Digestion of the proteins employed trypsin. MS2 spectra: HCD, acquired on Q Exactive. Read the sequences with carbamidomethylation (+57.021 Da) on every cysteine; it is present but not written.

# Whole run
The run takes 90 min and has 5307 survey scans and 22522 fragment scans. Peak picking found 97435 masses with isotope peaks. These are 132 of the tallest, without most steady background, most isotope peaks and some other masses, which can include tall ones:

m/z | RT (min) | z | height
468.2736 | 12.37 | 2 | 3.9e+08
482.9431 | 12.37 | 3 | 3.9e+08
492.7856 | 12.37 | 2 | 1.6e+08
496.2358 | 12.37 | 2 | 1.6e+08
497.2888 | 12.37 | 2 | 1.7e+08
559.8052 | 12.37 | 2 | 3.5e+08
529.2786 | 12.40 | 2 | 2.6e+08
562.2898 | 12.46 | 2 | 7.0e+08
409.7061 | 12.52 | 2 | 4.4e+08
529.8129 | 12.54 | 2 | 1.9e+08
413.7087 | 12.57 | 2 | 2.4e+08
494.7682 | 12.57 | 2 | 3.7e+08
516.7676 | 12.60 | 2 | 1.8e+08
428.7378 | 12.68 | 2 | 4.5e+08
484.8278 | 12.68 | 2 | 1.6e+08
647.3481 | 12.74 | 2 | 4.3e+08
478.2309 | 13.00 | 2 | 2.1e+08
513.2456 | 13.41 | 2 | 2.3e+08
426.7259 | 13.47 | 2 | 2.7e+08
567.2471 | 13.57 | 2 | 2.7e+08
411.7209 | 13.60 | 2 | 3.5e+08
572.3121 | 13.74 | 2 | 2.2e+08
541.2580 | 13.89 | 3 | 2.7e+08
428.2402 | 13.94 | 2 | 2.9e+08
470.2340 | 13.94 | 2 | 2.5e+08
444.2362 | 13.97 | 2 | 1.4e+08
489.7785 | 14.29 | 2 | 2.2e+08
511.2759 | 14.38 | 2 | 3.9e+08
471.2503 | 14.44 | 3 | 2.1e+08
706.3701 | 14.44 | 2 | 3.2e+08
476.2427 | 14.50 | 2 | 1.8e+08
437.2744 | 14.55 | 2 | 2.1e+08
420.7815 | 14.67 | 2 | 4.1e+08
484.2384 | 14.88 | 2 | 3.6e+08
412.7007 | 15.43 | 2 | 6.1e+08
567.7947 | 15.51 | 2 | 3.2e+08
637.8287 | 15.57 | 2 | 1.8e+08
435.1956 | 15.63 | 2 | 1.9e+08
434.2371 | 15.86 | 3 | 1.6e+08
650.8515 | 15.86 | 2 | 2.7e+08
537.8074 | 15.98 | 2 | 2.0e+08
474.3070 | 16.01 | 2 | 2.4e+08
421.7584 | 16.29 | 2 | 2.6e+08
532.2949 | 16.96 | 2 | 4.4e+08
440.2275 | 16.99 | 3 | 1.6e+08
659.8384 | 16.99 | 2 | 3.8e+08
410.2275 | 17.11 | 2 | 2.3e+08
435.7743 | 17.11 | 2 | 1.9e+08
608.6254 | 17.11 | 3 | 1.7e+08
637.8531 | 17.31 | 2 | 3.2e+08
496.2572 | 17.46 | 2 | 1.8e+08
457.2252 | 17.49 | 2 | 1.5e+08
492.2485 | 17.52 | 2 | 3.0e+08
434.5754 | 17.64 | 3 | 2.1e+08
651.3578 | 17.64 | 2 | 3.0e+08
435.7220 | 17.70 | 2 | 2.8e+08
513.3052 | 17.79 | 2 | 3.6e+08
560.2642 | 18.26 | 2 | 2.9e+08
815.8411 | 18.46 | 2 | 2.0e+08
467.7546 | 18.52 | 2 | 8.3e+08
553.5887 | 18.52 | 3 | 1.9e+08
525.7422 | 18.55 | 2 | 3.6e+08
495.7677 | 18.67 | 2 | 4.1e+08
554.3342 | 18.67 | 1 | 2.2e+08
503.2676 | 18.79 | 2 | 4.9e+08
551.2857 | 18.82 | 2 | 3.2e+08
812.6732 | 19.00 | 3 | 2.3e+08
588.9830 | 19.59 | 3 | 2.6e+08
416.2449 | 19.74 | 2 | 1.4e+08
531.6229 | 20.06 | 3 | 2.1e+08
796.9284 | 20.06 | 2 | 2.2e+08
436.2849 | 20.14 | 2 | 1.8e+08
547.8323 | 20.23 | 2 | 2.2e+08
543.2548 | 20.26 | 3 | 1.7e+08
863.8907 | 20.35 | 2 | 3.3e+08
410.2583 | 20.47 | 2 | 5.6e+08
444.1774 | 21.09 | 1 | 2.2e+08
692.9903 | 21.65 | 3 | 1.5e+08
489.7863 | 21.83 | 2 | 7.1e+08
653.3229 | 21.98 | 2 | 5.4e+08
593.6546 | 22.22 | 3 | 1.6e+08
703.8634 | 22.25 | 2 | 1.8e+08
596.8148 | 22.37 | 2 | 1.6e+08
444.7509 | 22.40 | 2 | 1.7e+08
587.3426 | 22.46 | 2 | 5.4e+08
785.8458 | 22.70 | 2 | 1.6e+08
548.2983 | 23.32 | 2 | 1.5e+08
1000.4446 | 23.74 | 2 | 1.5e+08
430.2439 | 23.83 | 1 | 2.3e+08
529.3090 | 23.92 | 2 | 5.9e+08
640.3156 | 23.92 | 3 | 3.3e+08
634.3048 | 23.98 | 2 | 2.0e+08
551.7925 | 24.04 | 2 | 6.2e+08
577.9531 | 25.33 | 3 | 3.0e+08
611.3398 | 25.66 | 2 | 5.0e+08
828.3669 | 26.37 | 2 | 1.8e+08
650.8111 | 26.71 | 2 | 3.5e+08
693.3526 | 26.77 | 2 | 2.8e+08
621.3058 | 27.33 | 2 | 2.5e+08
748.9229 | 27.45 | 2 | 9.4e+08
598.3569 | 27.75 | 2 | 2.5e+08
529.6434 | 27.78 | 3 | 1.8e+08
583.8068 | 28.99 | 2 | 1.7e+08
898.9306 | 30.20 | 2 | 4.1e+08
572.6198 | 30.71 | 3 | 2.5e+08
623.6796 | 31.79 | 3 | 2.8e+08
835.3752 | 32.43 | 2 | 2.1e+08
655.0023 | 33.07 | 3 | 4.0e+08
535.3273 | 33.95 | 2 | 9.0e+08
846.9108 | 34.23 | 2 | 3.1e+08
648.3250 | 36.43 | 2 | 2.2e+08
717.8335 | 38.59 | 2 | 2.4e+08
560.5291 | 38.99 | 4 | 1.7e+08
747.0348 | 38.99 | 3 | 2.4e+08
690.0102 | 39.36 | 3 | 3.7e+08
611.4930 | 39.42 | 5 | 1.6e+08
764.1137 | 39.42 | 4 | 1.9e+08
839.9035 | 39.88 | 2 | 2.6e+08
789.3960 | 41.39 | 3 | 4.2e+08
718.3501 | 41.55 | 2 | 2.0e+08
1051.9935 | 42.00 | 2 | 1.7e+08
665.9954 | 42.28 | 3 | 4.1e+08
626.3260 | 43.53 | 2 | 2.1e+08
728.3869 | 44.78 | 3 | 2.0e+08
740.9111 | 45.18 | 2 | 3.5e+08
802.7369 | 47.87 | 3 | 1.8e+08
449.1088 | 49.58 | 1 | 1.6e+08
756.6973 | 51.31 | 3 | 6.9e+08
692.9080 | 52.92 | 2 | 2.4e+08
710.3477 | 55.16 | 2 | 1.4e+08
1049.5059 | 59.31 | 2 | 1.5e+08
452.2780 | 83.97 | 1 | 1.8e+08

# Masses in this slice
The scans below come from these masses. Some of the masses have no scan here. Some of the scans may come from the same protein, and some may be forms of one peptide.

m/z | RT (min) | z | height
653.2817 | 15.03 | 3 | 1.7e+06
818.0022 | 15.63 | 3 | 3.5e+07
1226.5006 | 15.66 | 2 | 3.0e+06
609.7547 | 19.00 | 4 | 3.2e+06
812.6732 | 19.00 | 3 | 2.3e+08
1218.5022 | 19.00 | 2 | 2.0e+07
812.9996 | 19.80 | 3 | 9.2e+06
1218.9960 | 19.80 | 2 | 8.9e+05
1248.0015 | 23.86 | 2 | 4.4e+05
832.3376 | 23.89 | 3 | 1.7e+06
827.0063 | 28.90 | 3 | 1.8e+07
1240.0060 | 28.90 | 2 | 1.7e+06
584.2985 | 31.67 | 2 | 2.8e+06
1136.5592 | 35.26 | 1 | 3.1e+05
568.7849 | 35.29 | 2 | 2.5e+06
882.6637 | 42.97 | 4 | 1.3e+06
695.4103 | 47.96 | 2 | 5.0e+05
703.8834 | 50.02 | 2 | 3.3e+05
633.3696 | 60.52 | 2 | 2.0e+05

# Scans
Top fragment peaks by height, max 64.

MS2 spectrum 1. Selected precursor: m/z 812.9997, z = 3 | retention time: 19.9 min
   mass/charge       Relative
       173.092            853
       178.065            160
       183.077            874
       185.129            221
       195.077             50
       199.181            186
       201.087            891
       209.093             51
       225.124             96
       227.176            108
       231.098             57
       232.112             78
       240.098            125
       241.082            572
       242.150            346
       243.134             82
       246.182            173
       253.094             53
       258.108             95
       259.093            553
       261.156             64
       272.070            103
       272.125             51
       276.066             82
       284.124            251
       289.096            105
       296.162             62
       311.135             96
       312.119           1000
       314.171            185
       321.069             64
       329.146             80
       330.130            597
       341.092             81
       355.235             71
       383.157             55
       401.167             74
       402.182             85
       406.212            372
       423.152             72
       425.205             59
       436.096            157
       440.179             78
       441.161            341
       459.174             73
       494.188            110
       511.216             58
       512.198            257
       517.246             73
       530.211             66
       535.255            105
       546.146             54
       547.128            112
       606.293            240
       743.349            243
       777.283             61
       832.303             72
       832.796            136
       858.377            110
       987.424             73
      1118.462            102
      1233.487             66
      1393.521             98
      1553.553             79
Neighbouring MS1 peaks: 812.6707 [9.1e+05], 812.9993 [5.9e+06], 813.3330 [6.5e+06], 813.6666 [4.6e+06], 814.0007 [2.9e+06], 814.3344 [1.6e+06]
Potential peptides: {"EAEQ[Deamidated]ALLQCCDMEDHAECVK": "very likely, 90%"}
Matched peaks: [(246.182, "y2"), (406.212, "y3"), (535.255, "y4"), (606.293, "y5"), (743.349, "y6"), (858.377, "y7"), (987.424, "y8"), (1118.462, "y9"), (1233.487, "y10"), (1393.521, "y11"), (1553.553, "y12"), (777.283, "y12++"), (201.087, "b2"), (330.130, "b3"), (459.174, "b4"), (530.211, "b5"), (517.246, "y4-H2O"), (832.303, "y13-H2O++"), (832.796, "y13-NH3++"), (183.077, "b2-H2O"), (312.119, "b3-H2O"), (441.161, "b4-H2O"), (512.198, "b5-H2O"), (173.092, "a2"), (185.129, "internal AL"), (199.181, "internal LL-CO"), (227.176, "internal LL"), (231.098, "internal EQ[Deamidated]-CO"), (241.082, "internal EQ[Deamidated]-H2O"), (242.150, "internal LQ"), (253.094, "internal DH"), (259.093, "internal EQ[Deamidated]"), (276.066, "internal CD"), (289.096, "internal QC"), (314.171, "internal Q[Deamidated]AL"), (321.069, "internal CC"), (355.235, "internal LLQ"), (401.167, "internal AEQ[Deamidated]A"), (402.182, "internal LQC"), (436.096, "internal CCD")]

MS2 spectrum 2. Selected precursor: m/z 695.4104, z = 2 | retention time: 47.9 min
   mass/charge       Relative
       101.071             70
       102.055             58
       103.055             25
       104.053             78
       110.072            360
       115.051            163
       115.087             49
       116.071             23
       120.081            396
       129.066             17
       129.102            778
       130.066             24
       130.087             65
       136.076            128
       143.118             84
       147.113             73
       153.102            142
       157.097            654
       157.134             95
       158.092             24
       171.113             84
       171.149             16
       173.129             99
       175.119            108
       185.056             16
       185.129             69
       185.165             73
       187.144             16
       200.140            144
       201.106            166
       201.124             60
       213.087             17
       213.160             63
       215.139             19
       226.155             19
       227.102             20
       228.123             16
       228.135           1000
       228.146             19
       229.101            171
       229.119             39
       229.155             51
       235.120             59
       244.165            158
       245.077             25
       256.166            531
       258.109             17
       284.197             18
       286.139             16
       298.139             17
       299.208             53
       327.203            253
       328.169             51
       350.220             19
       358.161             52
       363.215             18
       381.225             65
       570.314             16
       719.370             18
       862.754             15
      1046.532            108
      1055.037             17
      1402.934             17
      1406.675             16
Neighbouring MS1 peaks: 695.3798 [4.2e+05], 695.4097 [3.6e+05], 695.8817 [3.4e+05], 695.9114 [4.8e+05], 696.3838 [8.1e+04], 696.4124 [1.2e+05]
Potential peptides: {"[Carbamyl]-IVAIDEIIVHPK": "very likely, 90%"}
Matched peaks: [(147.113, "y1"), (244.165, "y2"), (381.225, "y3"), (157.097, "b1"), (256.166, "b2"), (327.203, "b3"), (130.087, "y1-NH3"), (226.155, "y2-H2O"), (363.215, "y3-H2O"), (129.102, "a1"), (299.208, "a3"), (143.118, "internal VA-CO"), (157.134, "internal AI-CO"), (171.113, "internal VA"), (185.129, "internal AI"), (185.165, "internal IV-CO"), (201.124, "internal ID-CO"), (213.160, "internal IV"), (229.119, "internal ID"), (235.120, "internal HP"), (245.077, "internal DE"), (284.197, "internal VAI"), (350.220, "internal IVH"), (358.161, "internal IDE"), (102.055, "Imm-E"), (110.072, "Imm-H")]

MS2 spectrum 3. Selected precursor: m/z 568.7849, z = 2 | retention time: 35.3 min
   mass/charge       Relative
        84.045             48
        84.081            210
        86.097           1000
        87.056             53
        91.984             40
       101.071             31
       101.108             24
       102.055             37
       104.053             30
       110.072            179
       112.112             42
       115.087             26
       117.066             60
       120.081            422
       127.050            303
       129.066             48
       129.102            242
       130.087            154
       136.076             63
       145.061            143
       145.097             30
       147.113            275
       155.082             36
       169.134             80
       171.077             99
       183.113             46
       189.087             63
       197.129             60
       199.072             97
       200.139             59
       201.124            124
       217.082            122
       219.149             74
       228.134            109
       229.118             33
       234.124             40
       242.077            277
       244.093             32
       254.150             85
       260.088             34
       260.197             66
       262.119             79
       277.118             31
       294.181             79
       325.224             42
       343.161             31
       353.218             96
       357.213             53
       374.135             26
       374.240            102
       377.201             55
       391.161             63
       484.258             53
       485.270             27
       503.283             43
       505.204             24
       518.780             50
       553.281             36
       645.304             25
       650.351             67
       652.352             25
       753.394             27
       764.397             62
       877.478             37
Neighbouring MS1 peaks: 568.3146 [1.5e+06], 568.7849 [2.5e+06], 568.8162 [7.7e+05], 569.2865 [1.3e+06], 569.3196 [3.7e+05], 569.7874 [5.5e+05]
Potential peptides: {"[Carbamyl]-TDLNFENLK": "very likely, 90%"}
Matched peaks: [(147.113, "y1"), (260.197, "y2"), (374.240, "y3"), (503.283, "y4"), (650.351, "y5"), (764.397, "y6"), (877.478, "y7"), (145.061, "b1"), (260.088, "b2"), (129.102, "y1-H2O"), (130.087, "y1-NH3"), (357.213, "y3-NH3"), (485.270, "y4-H2O"), (242.077, "b2-H2O"), (117.066, "a1"), (200.139, "internal LN-CO"), (201.124, "internal DL-CO"), (228.134, "internal LN"), (229.118, "internal DL"), (234.124, "internal NF-CO"), (244.093, "internal EN"), (262.119, "internal NF"), (277.118, "internal FE"), (343.161, "internal DLN"), (391.161, "internal NFE"), (505.204, "internal NFEN"), (84.045, "Imm-E-H2O"), (84.081, "Imm-K-NH3"), (86.097, "Imm-L/I"), (87.056, "Imm-N"), (101.108, "Imm-K"), (102.055, "Imm-E"), (120.081, "Imm-F")]

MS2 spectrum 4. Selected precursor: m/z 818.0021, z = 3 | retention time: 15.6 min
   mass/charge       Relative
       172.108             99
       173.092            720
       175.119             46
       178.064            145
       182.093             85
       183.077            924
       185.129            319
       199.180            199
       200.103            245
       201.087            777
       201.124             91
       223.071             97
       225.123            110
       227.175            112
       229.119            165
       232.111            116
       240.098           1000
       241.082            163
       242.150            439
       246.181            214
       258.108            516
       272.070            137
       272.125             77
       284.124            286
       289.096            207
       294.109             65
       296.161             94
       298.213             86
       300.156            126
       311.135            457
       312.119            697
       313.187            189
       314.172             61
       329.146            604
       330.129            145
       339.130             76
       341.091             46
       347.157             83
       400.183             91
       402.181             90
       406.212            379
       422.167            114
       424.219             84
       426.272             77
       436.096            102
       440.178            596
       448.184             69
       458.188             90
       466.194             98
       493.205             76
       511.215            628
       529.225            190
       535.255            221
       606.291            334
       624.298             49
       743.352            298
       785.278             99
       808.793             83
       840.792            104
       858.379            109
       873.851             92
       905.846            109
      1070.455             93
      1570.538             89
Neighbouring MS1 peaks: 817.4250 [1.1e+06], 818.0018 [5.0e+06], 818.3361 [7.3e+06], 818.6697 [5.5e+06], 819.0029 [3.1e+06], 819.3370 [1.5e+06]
Relative to scan 1, this peptide measures about 15.01 Da heavier. The peaks in common include that scan's b2, b3, y2, y3, y4, y5, y6 and y7.
Potential peptides: {"EAEQALLQCCDM[Oxidation]EDHAECVK": "near certain, 99%"}
Matched peaks: [(246.181, "y2"), (406.212, "y3"), (535.255, "y4"), (606.291, "y5"), (743.352, "y6"), (858.379, "y7"), (785.278, "y12++"), (905.846, "y14++"), (201.087, "b2"), (330.129, "b3"), (458.188, "b4"), (529.225, "b5"), (1070.455, "y9-CH4SO"), (840.792, "y13-NH3++"), (873.851, "y14-CH4SO++"), (183.077, "b2-H2O"), (312.119, "b3-H2O"), (440.178, "b4-H2O"), (511.215, "b5-H2O"), (624.298, "b6-H2O"), (173.092, "a2"), (172.108, "internal QA-CO"), (185.129, "internal AL"), (199.180, "internal LL-CO"), (200.103, "internal QA"), (227.175, "internal LL"), (240.098, "internal EQ-H2O"), (242.150, "internal LQ"), (258.108, "internal EQ"), (289.096, "internal QC"), (298.213, "internal ALL"), (311.135, "internal AEQ-H2O"), (313.187, "internal QAL"), (329.146, "internal AEQ"), (400.183, "internal AEQA"), (402.181, "internal LQC"), (426.272, "internal QALL"), (436.096, "internal CCD")]

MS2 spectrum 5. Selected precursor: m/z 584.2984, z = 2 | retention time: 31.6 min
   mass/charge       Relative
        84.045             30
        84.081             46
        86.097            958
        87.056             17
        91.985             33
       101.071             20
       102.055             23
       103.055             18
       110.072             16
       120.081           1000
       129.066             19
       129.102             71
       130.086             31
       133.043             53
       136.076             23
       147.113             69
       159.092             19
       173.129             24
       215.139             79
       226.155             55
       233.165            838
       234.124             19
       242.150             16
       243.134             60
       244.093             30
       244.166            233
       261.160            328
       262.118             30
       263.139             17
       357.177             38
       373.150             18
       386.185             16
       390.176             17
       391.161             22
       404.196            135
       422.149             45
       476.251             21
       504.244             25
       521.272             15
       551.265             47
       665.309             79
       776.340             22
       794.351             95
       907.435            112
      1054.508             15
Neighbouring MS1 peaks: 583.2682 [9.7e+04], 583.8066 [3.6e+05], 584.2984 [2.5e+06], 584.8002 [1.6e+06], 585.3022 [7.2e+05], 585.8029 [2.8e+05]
Potential peptides: {"LFLQ[Deamidated]NFCPK": "near certain, 98%"}
Matched peaks: [(147.113, "y1"), (244.166, "y2"), (404.196, "y3"), (551.265, "y4"), (665.309, "y5"), (794.351, "y6"), (907.435, "y7"), (1054.508, "y8"), (261.160, "b2"), (129.102, "y1-H2O"), (130.086, "y1-NH3"), (226.155, "y2-H2O"), (386.185, "y3-H2O"), (233.165, "a2"), (215.139, "internal LQ[Deamidated]-CO"), (234.124, "internal NF-CO"), (243.134, "internal LQ[Deamidated]"), (244.093, "internal Q[Deamidated]N"), (262.118, "internal NF"), (357.177, "internal LQ[Deamidated]N"), (391.161, "internal Q[Deamidated]NF"), (422.149, "internal NFC"), (504.244, "internal FLQ[Deamidated]N"), (84.081, "Imm-K-NH3"), (86.097, "Imm-L/I"), (87.056, "Imm-N"), (120.081, "Imm-F"), (133.043, "Imm-C(cam)")]

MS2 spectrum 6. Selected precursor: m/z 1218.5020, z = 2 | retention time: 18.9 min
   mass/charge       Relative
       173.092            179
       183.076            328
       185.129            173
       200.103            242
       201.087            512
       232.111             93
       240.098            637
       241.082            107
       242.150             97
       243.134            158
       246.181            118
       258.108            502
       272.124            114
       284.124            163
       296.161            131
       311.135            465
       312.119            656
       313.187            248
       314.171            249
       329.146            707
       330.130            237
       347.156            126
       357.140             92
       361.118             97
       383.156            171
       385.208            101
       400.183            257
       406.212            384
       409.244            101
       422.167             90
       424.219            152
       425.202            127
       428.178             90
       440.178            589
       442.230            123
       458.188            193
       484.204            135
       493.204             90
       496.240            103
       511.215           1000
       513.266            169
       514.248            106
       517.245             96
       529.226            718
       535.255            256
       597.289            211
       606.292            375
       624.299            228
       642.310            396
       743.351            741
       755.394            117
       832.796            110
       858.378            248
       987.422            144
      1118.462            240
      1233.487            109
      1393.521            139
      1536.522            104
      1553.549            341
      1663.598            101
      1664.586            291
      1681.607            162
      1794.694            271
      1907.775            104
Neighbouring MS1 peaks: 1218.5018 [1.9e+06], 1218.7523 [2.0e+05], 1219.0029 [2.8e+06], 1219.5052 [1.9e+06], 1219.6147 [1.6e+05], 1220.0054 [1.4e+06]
Compared with scan 1, this peptide measures about 0.99 Da lighter. Recurring here: that scan's y5, y6, y7, y8, y9, y10, y11 and y12. Shifted by that mass: scan 1's b4 to 458.188, b5 to 529.226.
Potential peptides: {"EAEQALLQCCDMEDHAECVK": "near certain, 99%"}
Matched peaks: [(246.181, "y2"), (406.212, "y3"), (535.255, "y4"), (606.292, "y5"), (743.351, "y6"), (858.378, "y7"), (987.422, "y8"), (1118.462, "y9"), (1233.487, "y10"), (1393.521, "y11"), (1553.549, "y12"), (1681.607, "y13"), (1794.694, "y14"), (1907.775, "y15"), (201.087, "b2"), (330.130, "b3"), (458.188, "b4"), (529.226, "b5"), (642.310, "b6"), (755.394, "b7"), (517.245, "y4-H2O"), (1536.522, "y12-NH3"), (1663.598, "y13-H2O"), (1664.586, "y13-NH3"), (832.796, "y13-NH3++"), (183.076, "b2-H2O"), (312.119, "b3-H2O"), (440.178, "b4-H2O"), (511.215, "b5-H2O"), (624.299, "b6-H2O"), (173.092, "a2"), (185.129, "internal AL"), (200.103, "internal QA"), (240.098, "internal EQ-H2O"), (242.150, "internal LQ"), (258.108, "internal EQ"), (311.135, "internal AEQ-H2O"), (313.187, "internal QAL"), (329.146, "internal AEQ"), (361.118, "internal AEC"), (400.183, "internal AEQA"), (442.230, "internal EQAL")]

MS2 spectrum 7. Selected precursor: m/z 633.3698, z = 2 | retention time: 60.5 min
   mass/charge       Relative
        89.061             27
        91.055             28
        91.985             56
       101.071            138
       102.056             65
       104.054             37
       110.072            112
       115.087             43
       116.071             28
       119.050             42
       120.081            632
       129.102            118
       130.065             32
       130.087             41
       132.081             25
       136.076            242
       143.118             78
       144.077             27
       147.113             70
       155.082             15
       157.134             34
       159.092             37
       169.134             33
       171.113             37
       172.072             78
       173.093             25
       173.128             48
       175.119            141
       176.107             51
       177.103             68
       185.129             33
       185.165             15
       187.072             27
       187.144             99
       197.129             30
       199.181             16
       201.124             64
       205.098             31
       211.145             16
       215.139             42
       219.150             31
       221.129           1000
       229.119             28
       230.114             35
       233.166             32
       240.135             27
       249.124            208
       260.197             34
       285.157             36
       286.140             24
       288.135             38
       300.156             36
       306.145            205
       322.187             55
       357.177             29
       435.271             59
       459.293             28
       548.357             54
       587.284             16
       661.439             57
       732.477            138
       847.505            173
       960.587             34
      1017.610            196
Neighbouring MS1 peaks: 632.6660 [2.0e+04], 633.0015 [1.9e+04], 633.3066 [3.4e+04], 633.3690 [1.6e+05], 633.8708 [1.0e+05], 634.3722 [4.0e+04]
Potential peptides: {"TFGLDALLLFR": "near certain, 99%"}
Matched peaks: [(175.119, "y1"), (322.187, "y2"), (435.271, "y3"), (548.357, "y4"), (661.439, "y5"), (732.477, "y6"), (847.505, "y7"), (960.587, "y8"), (1017.610, "y9"), (249.124, "b2"), (306.145, "b3"), (288.135, "b3-H2O"), (587.284, "b6-H2O"), (221.129, "a2"), (143.118, "internal GL-CO"), (157.134, "internal AL-CO"), (171.113, "internal GL"), (177.103, "internal FG-CO"), (185.129, "internal AL"), (187.072, "internal DA"), (201.124, "internal LD-CO"), (205.098, "internal FG"), (229.119, "internal LD"), (286.140, "internal GLD"), (300.156, "internal LDA"), (357.177, "internal GLDA"), (120.081, "Imm-F")]

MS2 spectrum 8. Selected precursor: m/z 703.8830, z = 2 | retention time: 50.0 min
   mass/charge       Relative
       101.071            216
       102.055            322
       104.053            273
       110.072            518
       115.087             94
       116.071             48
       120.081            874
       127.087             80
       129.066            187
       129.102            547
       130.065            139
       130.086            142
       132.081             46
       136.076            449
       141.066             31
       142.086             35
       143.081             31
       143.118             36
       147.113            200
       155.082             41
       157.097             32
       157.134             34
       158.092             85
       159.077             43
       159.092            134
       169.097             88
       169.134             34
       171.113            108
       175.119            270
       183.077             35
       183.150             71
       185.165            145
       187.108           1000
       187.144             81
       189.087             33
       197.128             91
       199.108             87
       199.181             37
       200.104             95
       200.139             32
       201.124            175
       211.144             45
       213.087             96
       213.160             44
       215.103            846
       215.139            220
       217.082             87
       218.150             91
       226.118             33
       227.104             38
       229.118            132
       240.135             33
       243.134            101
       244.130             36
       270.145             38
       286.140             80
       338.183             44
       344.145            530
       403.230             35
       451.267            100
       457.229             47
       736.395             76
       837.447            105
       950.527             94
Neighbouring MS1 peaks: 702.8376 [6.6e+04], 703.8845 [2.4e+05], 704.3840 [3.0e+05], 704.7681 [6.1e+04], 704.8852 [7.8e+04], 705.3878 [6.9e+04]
Potential peptides: {"DVEILTGLDLYR": "near certain, 99%"}
Matched peaks: [(175.119, "y1"), (338.183, "y2"), (451.267, "y3"), (736.395, "y6"), (837.447, "y7"), (950.527, "y8"), (215.103, "b2"), (344.145, "b3"), (457.229, "b4"), (158.092, "y1-NH3"), (187.108, "a2"), (286.140, "internal GLD"), (102.055, "Imm-E"), (136.076, "Imm-Y")]

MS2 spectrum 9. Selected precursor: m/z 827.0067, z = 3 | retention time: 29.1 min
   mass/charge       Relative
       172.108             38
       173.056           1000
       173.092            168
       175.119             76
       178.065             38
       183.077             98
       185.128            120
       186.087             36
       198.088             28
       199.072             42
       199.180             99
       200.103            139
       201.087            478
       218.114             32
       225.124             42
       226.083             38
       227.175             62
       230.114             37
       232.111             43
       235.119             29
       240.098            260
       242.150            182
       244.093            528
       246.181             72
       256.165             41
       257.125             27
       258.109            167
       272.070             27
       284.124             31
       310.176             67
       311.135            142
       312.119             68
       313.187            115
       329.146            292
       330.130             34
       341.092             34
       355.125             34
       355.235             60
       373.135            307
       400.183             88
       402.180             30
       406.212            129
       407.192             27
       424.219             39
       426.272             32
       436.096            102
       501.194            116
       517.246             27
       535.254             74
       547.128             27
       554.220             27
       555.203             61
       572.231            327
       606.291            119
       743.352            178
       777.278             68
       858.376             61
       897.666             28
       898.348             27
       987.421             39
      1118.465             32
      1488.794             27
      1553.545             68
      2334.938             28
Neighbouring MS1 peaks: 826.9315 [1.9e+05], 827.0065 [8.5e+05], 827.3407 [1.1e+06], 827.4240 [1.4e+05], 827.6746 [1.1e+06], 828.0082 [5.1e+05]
Against scan 6, the neutral mass is about 43.01 Da heavier. The peaks in common include that scan's y3, y4, y5, y6, y7, y8, y9 and y12. Shifted by that mass: scan 6's b2 to 244.093, b3 to 373.135, b4 to 501.194, b5 to 572.231.
Potential peptides: {"[Carbamyl]-EAEQALLQCCDMEDHAECVK": "very likely, 90%"}
Matched peaks: [(246.181, "y2"), (406.212, "y3"), (535.254, "y4"), (606.291, "y5"), (743.352, "y6"), (858.376, "y7"), (987.421, "y8"), (1118.465, "y9"), (1553.545, "y12"), (777.278, "y12++"), (173.056, "b1"), (244.093, "b2"), (373.135, "b3"), (501.194, "b4"), (572.231, "b5"), (517.246, "y4-H2O"), (226.083, "b2-H2O"), (355.125, "b3-H2O"), (554.220, "b5-H2O"), (555.203, "b5-NH3"), (172.108, "internal QA-CO"), (173.092, "internal AE-CO"), (183.077, "internal AE-H2O"), (185.128, "internal AL"), (199.180, "internal LL-CO"), (200.103, "internal QA"), (201.087, "internal AE"), (227.175, "internal LL"), (230.114, "internal EQ-CO"), (240.098, "internal EQ-H2O"), (242.150, "internal LQ"), (258.109, "internal EQ"), (311.135, "internal AEQ-H2O"), (313.187, "internal QAL"), (329.146, "internal AEQ"), (355.235, "internal LLQ"), (400.183, "internal AEQA"), (402.180, "internal LQC"), (426.272, "internal QALL"), (436.096, "internal CCD")]

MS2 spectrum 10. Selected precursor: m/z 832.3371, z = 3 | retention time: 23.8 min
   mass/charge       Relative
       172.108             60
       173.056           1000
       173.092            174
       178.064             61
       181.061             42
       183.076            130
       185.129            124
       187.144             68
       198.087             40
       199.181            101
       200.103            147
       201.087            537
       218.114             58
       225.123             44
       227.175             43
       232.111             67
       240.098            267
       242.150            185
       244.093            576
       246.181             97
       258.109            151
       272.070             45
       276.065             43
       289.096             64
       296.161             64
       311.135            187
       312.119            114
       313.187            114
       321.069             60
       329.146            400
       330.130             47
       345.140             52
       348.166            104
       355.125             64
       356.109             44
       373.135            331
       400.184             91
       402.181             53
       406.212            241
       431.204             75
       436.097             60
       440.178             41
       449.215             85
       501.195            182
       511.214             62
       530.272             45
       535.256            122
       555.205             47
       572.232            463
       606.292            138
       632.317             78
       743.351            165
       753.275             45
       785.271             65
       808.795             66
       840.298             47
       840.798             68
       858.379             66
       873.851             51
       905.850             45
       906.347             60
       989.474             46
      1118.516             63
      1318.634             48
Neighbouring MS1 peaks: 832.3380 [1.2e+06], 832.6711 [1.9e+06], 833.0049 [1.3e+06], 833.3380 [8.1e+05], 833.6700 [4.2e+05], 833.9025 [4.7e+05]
Relative to scan 9, this peptide measures about 15.99 Da heavier. Shared peaks include that scan's b4, b5, y2, y3, y4, y5, y6 and y7. Shifted by that mass, divided by the ion's charge: scan 9's y12++ to 785.271.
Potential peptides: {"[Carbamyl]-EAEQALLQCCDM[Oxidation]EDHAECVK": "very likely, 90%"}
Matched peaks: [(246.181, "y2"), (406.212, "y3"), (535.256, "y4"), (606.292, "y5"), (743.351, "y6"), (858.379, "y7"), (785.271, "y12++"), (905.850, "y14++"), (173.056, "b1"), (244.093, "b2"), (373.135, "b3"), (501.195, "b4"), (572.232, "b5"), (753.275, "y12-CH4SO++"), (840.298, "y13-H2O++"), (840.798, "y13-NH3++"), (873.851, "y14-CH4SO++"), (355.125, "b3-H2O"), (555.205, "b5-NH3"), (345.140, "a3"), (172.108, "internal QA-CO"), (173.092, "internal AE-CO"), (183.076, "internal AE-H2O"), (185.129, "internal AL"), (199.181, "internal LL-CO"), (200.103, "internal QA"), (201.087, "internal AE"), (227.175, "internal LL"), (240.098, "internal EQ-H2O"), (242.150, "internal LQ"), (258.109, "internal EQ"), (276.065, "internal CD"), (289.096, "internal QC"), (311.135, "internal AEQ-H2O"), (313.187, "internal QAL"), (321.069, "internal CC"), (329.146, "internal AEQ"), (400.184, "internal AEQA"), (402.181, "internal LQC"), (436.097, "internal CCD"), (906.347, "y14++ 13C")]

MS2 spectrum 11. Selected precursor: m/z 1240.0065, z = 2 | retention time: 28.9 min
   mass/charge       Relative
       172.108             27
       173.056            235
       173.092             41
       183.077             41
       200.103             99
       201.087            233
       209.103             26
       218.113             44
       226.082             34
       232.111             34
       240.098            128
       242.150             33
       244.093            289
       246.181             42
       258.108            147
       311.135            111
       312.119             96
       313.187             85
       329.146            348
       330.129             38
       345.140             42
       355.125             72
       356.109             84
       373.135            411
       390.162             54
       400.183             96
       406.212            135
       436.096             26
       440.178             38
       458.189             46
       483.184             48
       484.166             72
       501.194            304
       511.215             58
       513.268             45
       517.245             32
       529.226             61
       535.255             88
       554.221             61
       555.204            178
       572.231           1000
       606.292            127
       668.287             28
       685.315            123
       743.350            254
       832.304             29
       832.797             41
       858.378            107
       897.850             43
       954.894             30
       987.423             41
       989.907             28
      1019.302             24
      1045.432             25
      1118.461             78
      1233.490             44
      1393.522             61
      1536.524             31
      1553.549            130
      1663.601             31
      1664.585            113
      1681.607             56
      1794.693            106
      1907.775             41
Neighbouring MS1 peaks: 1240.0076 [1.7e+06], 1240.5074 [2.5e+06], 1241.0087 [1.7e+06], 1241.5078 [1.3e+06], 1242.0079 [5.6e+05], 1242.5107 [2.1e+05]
Same neutral mass as scan 9, at another charge and at about the same time. Recurring here: scan 9's y3, y4, y5, y6, y7, y8, y9 and y12.
Potential peptides: {"[Carbamyl]-EAEQALLQCCDMEDHAECVK": "very likely, 90%"}
Matched peaks: [(246.181, "y2"), (406.212, "y3"), (535.255, "y4"), (606.292, "y5"), (743.350, "y6"), (858.378, "y7"), (987.423, "y8"), (1118.461, "y9"), (1233.490, "y10"), (1393.522, "y11"), (1553.549, "y12"), (1681.607, "y13"), (1794.693, "y14"), (897.850, "y14++"), (1907.775, "y15"), (989.907, "y16++"), (173.056, "b1"), (244.093, "b2"), (373.135, "b3"), (501.194, "b4"), (572.231, "b5"), (685.315, "b6"), (517.245, "y4-H2O"), (1536.524, "y12-NH3"), (1663.601, "y13-H2O"), (1664.585, "y13-NH3"), (832.304, "y13-H2O++"), (832.797, "y13-NH3++"), (1045.432, "y17-NH3++"), (226.082, "b2-H2O"), (355.125, "b3-H2O"), (483.184, "b4-H2O"), (484.166, "b4-NH3"), (554.221, "b5-H2O"), (555.204, "b5-NH3"), (668.287, "b6-NH3"), (345.140, "a3"), (172.108, "internal QA-CO"), (173.092, "internal AE-CO"), (183.077, "internal AE-H2O"), (200.103, "internal QA"), (201.087, "internal AE"), (209.103, "internal HA"), (240.098, "internal EQ-H2O"), (242.150, "internal LQ"), (258.108, "internal EQ"), (311.135, "internal AEQ-H2O"), (313.187, "internal QAL"), (329.146, "internal AEQ"), (400.183, "internal AEQA"), (436.096, "internal CCD")]

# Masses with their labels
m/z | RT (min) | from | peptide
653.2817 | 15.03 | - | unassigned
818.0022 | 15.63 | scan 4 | EAEQALLQCCDM[Oxidation]EDHAECVK
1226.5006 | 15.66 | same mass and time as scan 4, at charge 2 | EAEQALLQCCDM[Oxidation]EDHAECVK
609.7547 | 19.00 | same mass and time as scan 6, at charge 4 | EAEQALLQCCDMEDHAECVK
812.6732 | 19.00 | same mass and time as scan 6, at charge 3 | EAEQALLQCCDMEDHAECVK
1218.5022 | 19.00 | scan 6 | EAEQALLQCCDMEDHAECVK
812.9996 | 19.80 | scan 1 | EAEQ[Deamidated]ALLQCCDMEDHAECVK
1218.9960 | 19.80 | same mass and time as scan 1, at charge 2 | EAEQ[Deamidated]ALLQCCDMEDHAECVK
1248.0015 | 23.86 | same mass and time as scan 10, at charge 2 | [Carbamyl]-EAEQALLQCCDM[Oxidation]EDHAECVK
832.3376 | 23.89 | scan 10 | [Carbamyl]-EAEQALLQCCDM[Oxidation]EDHAECVK
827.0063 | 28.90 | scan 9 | [Carbamyl]-EAEQALLQCCDMEDHAECVK
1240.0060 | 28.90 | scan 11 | [Carbamyl]-EAEQALLQCCDMEDHAECVK
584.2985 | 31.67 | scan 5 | LFLQ[Deamidated]NFCPK
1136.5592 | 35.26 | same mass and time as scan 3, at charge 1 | [Carbamyl]-TDLNFENLK
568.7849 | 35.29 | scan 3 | [Carbamyl]-TDLNFENLK
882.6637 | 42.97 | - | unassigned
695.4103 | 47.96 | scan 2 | [Carbamyl]-IVAIDEIIVHPK
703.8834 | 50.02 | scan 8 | DVEILTGLDLYR
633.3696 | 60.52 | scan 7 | TFGLDALLLFR